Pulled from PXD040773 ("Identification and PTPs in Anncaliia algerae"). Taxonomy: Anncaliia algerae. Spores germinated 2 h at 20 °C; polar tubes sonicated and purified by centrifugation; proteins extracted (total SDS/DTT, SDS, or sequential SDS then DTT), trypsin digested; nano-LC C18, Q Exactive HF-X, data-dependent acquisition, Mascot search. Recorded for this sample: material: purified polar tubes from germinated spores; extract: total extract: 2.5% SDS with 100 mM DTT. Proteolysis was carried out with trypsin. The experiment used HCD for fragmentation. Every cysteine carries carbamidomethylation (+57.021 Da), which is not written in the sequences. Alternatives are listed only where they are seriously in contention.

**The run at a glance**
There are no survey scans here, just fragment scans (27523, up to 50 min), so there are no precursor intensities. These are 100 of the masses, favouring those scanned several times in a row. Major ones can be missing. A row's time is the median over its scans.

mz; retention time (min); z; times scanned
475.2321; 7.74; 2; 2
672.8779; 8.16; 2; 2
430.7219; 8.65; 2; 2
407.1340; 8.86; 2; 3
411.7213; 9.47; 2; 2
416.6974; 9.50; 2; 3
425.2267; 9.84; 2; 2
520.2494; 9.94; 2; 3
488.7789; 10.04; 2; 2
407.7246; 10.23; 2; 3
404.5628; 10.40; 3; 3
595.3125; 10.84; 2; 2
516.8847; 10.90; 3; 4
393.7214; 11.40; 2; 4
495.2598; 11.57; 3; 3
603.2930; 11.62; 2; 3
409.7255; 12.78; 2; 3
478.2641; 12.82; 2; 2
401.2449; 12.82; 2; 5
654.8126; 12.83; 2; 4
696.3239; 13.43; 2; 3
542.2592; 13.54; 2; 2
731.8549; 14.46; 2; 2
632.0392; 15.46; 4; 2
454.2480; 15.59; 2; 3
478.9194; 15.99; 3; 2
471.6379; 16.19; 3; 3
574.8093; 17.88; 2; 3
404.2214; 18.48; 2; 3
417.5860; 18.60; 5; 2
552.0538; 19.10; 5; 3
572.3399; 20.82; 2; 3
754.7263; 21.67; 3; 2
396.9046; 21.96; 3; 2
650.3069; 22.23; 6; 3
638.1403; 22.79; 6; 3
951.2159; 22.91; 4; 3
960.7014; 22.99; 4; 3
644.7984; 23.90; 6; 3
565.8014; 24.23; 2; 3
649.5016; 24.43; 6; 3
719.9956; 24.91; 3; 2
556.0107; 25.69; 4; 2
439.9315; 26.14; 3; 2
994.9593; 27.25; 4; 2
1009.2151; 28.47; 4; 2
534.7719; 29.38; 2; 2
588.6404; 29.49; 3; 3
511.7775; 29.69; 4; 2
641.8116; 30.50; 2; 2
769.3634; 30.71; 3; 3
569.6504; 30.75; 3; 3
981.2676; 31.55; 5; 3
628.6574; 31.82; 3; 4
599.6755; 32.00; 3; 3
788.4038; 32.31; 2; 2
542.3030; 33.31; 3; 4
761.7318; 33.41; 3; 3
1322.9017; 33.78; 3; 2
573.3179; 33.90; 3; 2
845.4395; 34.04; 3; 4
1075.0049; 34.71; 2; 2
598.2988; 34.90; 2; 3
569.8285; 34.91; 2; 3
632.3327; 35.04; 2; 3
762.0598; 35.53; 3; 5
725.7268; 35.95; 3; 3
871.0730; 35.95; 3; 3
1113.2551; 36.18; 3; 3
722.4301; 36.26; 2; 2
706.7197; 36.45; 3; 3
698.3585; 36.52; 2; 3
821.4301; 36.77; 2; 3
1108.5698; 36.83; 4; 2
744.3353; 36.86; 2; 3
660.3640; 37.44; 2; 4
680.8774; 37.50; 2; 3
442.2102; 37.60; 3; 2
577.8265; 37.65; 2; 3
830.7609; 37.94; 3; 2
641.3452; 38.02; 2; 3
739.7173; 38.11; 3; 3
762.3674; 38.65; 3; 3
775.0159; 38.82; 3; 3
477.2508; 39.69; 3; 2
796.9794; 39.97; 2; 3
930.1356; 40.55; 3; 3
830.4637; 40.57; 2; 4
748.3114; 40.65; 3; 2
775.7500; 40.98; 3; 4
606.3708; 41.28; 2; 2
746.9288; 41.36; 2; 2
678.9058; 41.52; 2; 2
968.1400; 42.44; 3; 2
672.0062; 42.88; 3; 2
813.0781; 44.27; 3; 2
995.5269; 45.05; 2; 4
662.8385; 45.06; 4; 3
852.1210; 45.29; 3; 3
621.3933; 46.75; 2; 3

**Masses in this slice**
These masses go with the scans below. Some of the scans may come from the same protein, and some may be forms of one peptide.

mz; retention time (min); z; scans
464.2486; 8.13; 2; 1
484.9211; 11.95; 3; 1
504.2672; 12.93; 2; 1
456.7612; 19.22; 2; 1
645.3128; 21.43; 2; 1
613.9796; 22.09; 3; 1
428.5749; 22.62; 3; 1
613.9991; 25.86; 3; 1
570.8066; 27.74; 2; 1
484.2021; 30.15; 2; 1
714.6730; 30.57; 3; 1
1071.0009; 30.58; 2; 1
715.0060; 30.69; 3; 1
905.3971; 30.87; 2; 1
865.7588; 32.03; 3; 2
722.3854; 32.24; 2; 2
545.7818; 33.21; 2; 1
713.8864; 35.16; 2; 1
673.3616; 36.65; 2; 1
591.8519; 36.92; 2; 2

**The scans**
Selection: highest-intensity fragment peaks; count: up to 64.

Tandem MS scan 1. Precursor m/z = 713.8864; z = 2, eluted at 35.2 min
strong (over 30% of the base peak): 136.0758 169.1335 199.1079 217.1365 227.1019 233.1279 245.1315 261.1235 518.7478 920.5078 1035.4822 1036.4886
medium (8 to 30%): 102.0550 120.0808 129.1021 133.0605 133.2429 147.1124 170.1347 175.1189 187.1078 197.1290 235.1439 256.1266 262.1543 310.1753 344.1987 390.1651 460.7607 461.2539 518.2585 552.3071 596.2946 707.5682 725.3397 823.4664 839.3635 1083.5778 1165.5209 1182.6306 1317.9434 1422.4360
Fragment assignments:
immonium E 102.0550
y1-H2O 129.1021
immonium Y 136.0758
y1 147.1124
a2 217.1365
b2 245.1315
PSA internal 256.1266
y2 310.1753
b3 344.1987
y8^2+ 460.7607
y4 552.3071
y7 823.4664
y8 920.5078
y9 1083.5778
y10 1182.6306
Call: IMVYPSALLEYK
Match probability: 99%

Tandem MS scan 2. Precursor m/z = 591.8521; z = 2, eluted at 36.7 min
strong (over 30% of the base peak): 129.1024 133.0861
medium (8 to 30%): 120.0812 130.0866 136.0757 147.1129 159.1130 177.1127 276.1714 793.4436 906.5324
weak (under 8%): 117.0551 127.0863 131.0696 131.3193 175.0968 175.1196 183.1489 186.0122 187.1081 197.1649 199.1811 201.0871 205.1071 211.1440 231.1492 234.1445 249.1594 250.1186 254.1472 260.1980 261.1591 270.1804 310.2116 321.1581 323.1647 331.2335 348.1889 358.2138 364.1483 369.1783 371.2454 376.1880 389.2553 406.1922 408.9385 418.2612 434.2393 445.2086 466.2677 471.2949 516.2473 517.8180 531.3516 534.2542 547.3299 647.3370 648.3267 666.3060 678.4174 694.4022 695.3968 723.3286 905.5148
Fragment assignments:
immonium F 120.0812
y1-H2O 129.1024
y1-NH3 130.0866
y1 147.1129
y2 260.1980
b2 276.1714
y3 331.2335
b3-H2O 371.2454
LDF internal 376.1880
b3 389.2553
y4 418.2612
y9^2+ 517.8180
y5 531.3516
y6 678.4174
y7 793.4436
y8 906.5324
Call: FKLDFLSALK isolated at M+1
Match probability: 99%

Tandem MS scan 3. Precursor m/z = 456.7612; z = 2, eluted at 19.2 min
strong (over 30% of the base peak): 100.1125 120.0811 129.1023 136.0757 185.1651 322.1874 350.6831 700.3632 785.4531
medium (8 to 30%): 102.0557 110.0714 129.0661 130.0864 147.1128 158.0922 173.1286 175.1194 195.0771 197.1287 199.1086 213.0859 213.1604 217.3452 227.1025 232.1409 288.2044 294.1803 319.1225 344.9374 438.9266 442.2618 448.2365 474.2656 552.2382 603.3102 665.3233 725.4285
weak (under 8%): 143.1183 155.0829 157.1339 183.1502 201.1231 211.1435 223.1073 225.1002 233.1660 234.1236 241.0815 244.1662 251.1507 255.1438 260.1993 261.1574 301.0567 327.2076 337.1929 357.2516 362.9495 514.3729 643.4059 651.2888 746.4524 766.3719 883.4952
Fragment assignments:
immonium E 102.0557
y1-NH3 158.0922
y1 175.1194
a2 185.1651
b2 213.1604
y2 232.1409
y6^2+ 350.6831
y4 474.2656
y5 603.3102
y6 700.3632
Call: VIPELEGR
Match probability: 95%

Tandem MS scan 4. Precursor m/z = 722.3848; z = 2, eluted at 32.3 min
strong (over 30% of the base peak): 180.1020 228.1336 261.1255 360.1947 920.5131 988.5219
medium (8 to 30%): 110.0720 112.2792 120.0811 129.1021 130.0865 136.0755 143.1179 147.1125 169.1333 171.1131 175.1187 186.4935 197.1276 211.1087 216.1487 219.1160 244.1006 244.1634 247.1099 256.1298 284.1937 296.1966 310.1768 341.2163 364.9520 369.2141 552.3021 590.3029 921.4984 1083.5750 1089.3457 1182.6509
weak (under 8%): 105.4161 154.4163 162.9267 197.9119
Fragment assignments:
y1-H2O 129.1021
y1-NH3 130.0865
immonium Y 136.0755
y1 147.1125
b2-CH4SO 197.1276
PSA internal 256.1298
b2 261.1255
b3-CH4SO 296.1966
y2 310.1768
b3 360.1947
PSAL internal 369.2141
y4 552.3021
y8 920.5131
y9 1083.5750
y10 1182.6509
Call: IM[+15.9949]VYPSALLEYK isolated at M+1
Match probability: 99%

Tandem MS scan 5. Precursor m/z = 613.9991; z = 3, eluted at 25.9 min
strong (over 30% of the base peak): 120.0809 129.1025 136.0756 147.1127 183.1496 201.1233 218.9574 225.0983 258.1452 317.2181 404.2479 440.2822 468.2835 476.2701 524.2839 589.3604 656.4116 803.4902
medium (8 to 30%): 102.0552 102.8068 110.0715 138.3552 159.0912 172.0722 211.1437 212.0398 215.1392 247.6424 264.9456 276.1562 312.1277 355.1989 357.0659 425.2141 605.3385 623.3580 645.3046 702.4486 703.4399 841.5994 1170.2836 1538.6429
Fragment assignments:
immonium E 102.0552
immonium H 110.0715
y1-H2O 129.1025
y1 147.1127
b2 225.0983
y2-H2O 258.1452
y2 276.1562
b3 312.1277
b4 425.2141
y4 476.2701
b5 524.2839
y5 589.3604
b6-H2O 605.3385
b6 623.3580
y6 702.4486
y7 803.4902
Call: SHSIVVNGNETLISLEK
Match probability: 99%

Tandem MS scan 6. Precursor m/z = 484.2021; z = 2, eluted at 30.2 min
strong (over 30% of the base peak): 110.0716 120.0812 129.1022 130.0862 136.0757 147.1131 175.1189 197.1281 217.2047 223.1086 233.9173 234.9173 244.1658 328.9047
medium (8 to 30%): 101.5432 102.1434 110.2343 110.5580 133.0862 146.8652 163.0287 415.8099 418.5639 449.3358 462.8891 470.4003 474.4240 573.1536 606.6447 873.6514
Fragment assignments: nothing assigned
Call: no reliable match

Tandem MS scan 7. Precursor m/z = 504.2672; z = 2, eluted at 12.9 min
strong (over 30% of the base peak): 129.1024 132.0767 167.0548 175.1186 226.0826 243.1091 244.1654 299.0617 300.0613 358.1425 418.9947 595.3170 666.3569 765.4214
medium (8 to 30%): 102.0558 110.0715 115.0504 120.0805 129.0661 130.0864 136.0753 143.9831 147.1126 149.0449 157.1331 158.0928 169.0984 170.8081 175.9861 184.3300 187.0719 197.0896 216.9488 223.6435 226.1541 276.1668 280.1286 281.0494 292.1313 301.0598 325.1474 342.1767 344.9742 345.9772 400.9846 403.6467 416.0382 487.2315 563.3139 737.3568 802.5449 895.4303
Fragment assignments:
immonium Y 136.0753
y1-NH3 158.0928
y1 175.1186
b2-NH3 226.0826
b2 243.1091
y2 276.1668
AGY internal 292.1313
b3-NH3 325.1474
b3 342.1767
y5 595.3170
y6 666.3569
y7 765.4214
Call: NQVAGYVTR
Match probability: 99%

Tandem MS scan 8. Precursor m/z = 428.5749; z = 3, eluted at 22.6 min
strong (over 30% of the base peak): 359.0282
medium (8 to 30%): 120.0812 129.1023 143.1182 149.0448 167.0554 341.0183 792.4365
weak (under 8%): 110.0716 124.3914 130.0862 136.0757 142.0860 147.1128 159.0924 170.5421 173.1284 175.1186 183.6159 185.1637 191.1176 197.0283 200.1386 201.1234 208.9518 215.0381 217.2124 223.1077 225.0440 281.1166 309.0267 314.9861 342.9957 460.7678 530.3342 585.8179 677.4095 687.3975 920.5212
Fragment assignments:
immonium F 120.0812
immonium Y 136.0757
a2 173.1284
y1 175.1186
b2 201.1234
y7^2+ 460.7678
y4 530.3342
y9^2+ 585.8179
y5 677.4095
y6 792.4365
y7 920.5212
Call: LSYKDFLNKR
Match probability: 99%

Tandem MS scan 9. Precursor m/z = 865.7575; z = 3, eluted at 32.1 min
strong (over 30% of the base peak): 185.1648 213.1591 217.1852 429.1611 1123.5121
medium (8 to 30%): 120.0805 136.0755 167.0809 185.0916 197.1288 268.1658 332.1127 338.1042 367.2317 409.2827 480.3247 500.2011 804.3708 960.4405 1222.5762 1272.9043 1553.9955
Fragment assignments:
immonium F 120.0805
immonium Y 136.0755
PS-H2O internal 167.0809
PS internal 185.0916
a2 185.1648
b2 213.1591
b4-H2O 409.2827
PSED internal 429.1611
b5-H2O 480.3247
y6 804.3708
y8 960.4405
y9 1123.5121
y10 1222.5762
Call: VIITAPSEDAPMFVYGVNHENYK isolated at M+1
Match probability: 60%

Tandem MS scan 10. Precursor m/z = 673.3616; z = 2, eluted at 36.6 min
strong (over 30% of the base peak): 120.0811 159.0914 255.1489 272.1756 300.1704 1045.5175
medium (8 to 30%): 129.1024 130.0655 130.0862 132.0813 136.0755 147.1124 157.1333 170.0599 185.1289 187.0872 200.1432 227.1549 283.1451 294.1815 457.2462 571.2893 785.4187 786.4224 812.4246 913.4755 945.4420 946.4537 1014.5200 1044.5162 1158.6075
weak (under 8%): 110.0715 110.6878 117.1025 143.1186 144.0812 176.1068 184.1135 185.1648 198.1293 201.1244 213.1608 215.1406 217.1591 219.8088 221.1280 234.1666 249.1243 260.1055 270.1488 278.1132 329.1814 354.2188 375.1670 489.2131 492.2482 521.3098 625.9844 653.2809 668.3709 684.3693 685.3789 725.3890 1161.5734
Fragment assignments:
immonium F 120.0811
y1-H2O 129.1024
y1-NH3 130.0862
y1 147.1124
a2 157.1333
b2 185.1289
y8^2+ 457.2462
y4 521.3098
y5 668.3709
y6 725.3890
y7 812.4246
y8 913.4755
y9 1014.5200
y10 1161.5734
Call: AIFTTSGFNFLK
Match probability: 95%

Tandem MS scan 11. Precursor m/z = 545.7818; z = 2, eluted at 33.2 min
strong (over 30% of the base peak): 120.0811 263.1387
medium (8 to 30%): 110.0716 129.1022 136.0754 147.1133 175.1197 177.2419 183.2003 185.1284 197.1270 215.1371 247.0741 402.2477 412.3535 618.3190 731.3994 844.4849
Fragment assignments:
y1 175.1197
b2 247.0741
y3 402.2477
y5 618.3190
y6 731.3994
y7 844.4849
Call: MDLLSELNR
Match probability: 99%

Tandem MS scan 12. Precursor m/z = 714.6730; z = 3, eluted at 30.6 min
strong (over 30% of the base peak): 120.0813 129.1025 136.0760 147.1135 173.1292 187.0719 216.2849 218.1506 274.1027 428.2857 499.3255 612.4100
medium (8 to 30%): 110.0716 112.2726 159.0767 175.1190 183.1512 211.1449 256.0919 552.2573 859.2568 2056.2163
Fragment assignments:
immonium F 120.0813
y1-H2O 129.1025
y1 147.1135
a2 159.0767
PL-CO internal 183.1512
b2 187.0719
PL internal 211.1449
y2 218.1506
b3-H2O 256.0919
b3 274.1027
y4 428.2857
y5 499.3255
y6 612.4100
Call: GESIFSNASCTTNCLAPLAK isolated at M+1
Match probability: 90%

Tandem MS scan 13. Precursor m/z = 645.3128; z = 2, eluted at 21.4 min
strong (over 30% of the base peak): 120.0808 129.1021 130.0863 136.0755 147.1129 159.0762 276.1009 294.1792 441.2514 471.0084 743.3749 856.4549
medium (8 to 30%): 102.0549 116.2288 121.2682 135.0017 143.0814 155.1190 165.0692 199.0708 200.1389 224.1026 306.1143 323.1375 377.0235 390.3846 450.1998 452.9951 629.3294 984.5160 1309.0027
Fragment assignments:
immonium F 120.0808
y1-H2O 129.1021
y1-NH3 130.0863
y1 147.1129
b2 159.0762
M[+15.9949]Q internal 276.1009
y2 294.1792
b3 306.1143
y3 441.2514
NSTF internal 450.1998
y5 629.3294
y6 743.3749
y7 856.4549
y8 984.5160
Call: ASM[+15.9949]QINSTFFK
Match probability: 99%

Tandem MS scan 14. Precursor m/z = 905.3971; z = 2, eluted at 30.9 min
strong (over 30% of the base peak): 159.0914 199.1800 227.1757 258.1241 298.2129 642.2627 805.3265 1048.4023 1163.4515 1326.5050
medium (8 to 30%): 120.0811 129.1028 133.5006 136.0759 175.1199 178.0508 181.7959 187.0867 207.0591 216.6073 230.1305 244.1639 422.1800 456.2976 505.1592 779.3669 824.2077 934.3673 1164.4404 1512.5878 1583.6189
Fragment assignments:
immonium Y 136.0759
immonium W 159.0914
y1 175.1199
a2 199.1800
b2 227.1757
AW-CO internal 230.1305
AW internal 258.1241
b3 298.2129
y3 422.1800
y5 642.2627
y6 805.3265
y7 934.3673
y8 1048.4023
y9 1163.4515
y10 1326.5050
y11 1512.5878
y12 1583.6189
Call: IIAWYDNEYGYSCR
Match probability: 99%

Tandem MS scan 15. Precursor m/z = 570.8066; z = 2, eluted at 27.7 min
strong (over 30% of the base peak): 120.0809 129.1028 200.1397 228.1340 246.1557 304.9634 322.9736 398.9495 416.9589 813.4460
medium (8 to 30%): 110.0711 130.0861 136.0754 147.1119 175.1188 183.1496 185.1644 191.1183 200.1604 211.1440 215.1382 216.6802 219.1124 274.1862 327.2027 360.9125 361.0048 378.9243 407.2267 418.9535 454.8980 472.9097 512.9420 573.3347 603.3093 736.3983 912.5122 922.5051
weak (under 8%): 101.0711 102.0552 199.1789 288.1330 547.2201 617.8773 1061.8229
Fragment assignments:
immonium E 102.0552
immonium F 120.0809
immonium Y 136.0754
y1 175.1188
a2 191.1183
b2 219.1124
y2 274.1862
b3-H2O 288.1330
y5 573.3347
y6 736.3983
y8 922.5051
Call: FASVYGLEVR
Match probability: 85%

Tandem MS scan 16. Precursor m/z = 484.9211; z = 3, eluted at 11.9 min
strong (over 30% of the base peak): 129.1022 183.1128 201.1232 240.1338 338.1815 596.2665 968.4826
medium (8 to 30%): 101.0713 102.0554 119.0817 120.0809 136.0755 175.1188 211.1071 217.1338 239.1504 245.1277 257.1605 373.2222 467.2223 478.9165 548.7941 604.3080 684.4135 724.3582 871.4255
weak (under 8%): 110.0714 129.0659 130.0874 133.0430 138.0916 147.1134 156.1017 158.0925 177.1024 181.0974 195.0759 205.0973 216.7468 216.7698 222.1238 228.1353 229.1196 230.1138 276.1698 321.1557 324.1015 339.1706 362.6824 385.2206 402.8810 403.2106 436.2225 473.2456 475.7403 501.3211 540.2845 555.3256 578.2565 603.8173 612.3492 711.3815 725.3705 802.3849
Fragment assignments:
immonium Q 101.0713
a1 102.0554
immonium F 120.0809
immonium Y 136.0755
y1-NH3 158.0925
y1 175.1188
a2 201.1232
b2-H2O 211.1071
PF-CO internal 217.1338
VQ internal 228.1353
b2 229.1196
PF internal 245.1277
QK internal 257.1605
FK internal 276.1698
y2-NH3 321.1557
y2 338.1815
b3-H2O 339.1706
y5^2+ 362.6824
KPF internal 373.2222
y6^2+ 436.2225
y3 467.2223
y7-H2O^2+ 475.7403
prec-H2O^3+ 478.9165
KPFK internal 501.3211
y8-NH3^2+ 540.2845
y8^2+ 548.7941
y4-H2O 578.2565
y4 596.2665
y9-H2O^2+ 603.8173
y9-NH3^2+ 604.3080
b6-H2O 711.3815
y5 724.3582
y6 871.4255
y7 968.4826
Call: EVQKPFKEEYR
Match probability: 99%

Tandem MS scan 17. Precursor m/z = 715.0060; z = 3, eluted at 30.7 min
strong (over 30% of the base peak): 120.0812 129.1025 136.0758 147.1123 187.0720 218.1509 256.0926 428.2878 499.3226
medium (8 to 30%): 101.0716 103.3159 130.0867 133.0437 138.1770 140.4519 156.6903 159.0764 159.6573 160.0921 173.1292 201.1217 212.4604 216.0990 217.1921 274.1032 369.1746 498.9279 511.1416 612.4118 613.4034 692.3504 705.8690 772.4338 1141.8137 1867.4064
Fragment assignments:
immonium F 120.0812
y1-H2O 129.1025
y1-NH3 130.0867
immonium C(cam) 133.0437
y1 147.1123
a2 159.0764
b2 187.0720
y2-NH3 201.1217
TN internal 216.0990
y2 218.1509
b3-H2O 256.0926
b3 274.1032
b4-H2O 369.1746
y4 428.2878
y5 499.3226
y6 612.4118
y7 772.4338
Call: GESIFSNASCTTNCLAPLAK isolated at M+2
Match probability: 90%

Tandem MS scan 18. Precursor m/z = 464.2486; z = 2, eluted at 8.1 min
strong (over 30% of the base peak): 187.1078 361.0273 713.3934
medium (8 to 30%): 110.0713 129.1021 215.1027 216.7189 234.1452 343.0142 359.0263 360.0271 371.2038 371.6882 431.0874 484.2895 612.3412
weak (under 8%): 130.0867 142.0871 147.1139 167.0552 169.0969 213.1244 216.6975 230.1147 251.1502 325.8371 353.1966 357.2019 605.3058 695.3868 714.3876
Fragment assignments:
immonium H 110.0713
y1-H2O 129.1021
y1-NH3 130.0867
y1 147.1139
a2 187.1078
b2 215.1027
TQ internal 230.1147
y2 234.1452
IH internal 251.1502
y3-H2O 353.1966
y6^2+ 357.2019
y3 371.2038
y4 484.2895
y5 612.3412
y6-H2O 695.3868
y6 713.3934
Call: DVTQIHSK
Match probability: 99%

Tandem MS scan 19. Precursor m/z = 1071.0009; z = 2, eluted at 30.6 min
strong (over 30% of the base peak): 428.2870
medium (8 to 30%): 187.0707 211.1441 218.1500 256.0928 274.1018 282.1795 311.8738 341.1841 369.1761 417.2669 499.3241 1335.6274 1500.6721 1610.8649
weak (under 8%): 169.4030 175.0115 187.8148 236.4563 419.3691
Fragment assignments:
b2 187.0707
PL internal 211.1441
y2 218.1500
b3-H2O 256.0928
b3 274.1018
LAP internal 282.1795
b4-H2O 369.1761
y4 428.2870
y5 499.3241
y12 1335.6274
Call: GESIFSNASCTTNCLAPLAK
Match probability: 90%

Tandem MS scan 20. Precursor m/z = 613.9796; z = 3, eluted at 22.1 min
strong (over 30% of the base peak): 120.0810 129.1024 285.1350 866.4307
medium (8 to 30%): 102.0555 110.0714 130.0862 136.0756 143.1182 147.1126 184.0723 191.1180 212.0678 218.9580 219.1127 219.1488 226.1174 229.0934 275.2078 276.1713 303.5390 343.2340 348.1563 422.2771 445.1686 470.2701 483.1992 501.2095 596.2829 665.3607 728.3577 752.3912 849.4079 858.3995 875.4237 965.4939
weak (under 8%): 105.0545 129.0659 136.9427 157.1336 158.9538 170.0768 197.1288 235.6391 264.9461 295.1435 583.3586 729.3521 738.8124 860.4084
Fragment assignments:
immonium E 102.0555
immonium F 120.0810
y1-H2O 129.1024
y1-NH3 130.0862
y1 147.1126
b2-NH3 212.0678
b2 229.0934
b4^2+ 235.6391
y2 275.2078
FK internal 276.1713
y3 422.2771
NSNE internal 445.1686
b4 470.2701
y5 665.3607
b6 728.3577
y6 752.3912
y7-NH3 849.4079
b7-NH3 858.3995
y7 866.4307
b7 875.4237
y8 965.4939
Call: NNKIEEFVNSNEFKK
Match probability: 99%

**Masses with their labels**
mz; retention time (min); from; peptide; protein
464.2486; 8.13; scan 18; DVTQIHSK; 40S ribosomal protein S17 (A0A059F393)
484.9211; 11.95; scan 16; EVQKPFKEEYR; Glycoside hydrolase family 19 catalytic domain-containing protein (A0A059EWJ5)
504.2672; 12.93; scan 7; NQVAGYVTR; 40S ribosomal protein S17 (A0A059F393)
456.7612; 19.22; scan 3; VIPELEGR; Glyceraldehyde-3-phosphate dehydrogenase (A0A059F1L6)
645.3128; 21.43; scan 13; ASM[+15.9949]QINSTFFK; Glyceraldehyde-3-phosphate dehydrogenase (A0A059F1L6)
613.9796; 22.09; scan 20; NNKIEEFVNSNEFKK; Ribosomal protein L13 (A0A059F2R5)
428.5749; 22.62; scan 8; LSYKDFLNKR; Ribosomal protein L13 (A0A059F2R5)
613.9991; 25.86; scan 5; SHSIVVNGNETLISLEK; Glyceraldehyde-3-phosphate dehydrogenase (A0A059F1L6)
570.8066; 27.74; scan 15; FASVYGLEVR; Pyrimidine 5'-nucleotidase (A0A059F1J9)
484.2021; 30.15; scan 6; no label; -
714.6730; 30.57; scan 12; GESIFSNASCTTNCLAPLAK isolated at M+1; Glyceraldehyde-3-phosphate dehydrogenase (A0A059F1L6)
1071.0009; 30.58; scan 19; GESIFSNASCTTNCLAPLAK; Glyceraldehyde-3-phosphate dehydrogenase (A0A059F1L6)
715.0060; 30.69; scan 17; GESIFSNASCTTNCLAPLAK isolated at M+2; Glyceraldehyde-3-phosphate dehydrogenase (A0A059F1L6)
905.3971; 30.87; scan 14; IIAWYDNEYGYSCR; Glyceraldehyde-3-phosphate dehydrogenase (A0A059F1L6)
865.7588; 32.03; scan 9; VIITAPSEDAPMFVYGVNHENYK isolated at M+1 (uncertain); Glyceraldehyde-3-phosphate dehydrogenase (A0A059F1L6), if the peptide is right
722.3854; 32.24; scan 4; IM[+15.9949]VYPSALLEYK isolated at M+1; Ribosomal protein L13 (A0A059F2R5)
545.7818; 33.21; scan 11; MDLLSELNR; PCI domain-containing protein (A0A059F1Q6)
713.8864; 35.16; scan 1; IMVYPSALLEYK; Ribosomal protein L13 (A0A059F2R5)
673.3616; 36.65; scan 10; AIFTTSGFNFLK; Glycoside hydrolase family 19 catalytic domain-containing protein (A0A059EWJ5)
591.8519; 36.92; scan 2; FKLDFLSALK isolated at M+1; Glycoside hydrolase family 19 catalytic domain-containing protein (A0A059EWJ5)

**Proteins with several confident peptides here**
- Scans 1, 4, 8 and 20: 3 peptides of Ribosomal protein L13 (H312_01295, A0A059F2R5). These scans cover residues 51-60, 116-127 and 174-188 of its 190 residues.
- Scans 2, 10 and 16: 3 peptides of Glycoside hydrolase family 19 catalytic domain-containing protein (H312_03193, A0A059EWJ5). These scans cover residues 163-174, 246-255 and 261-271 of its 292 residues.
- Scans 3, 5, 12, 13, 14, 17 and 19: 5 peptides of Glyceraldehyde-3-phosphate dehydrogenase (H312_01383, A0A059F1L6). These scans cover residues 62-78, 137-156, 212-219 and 291-315 of its 326 residues. Scan 9 may belong here too.
- Scans 7 and 18: 2 peptides of 40S ribosomal protein S17 (H312_00843, A0A059F393). These scans cover residues 37-44 and 48-56 of its 123 residues.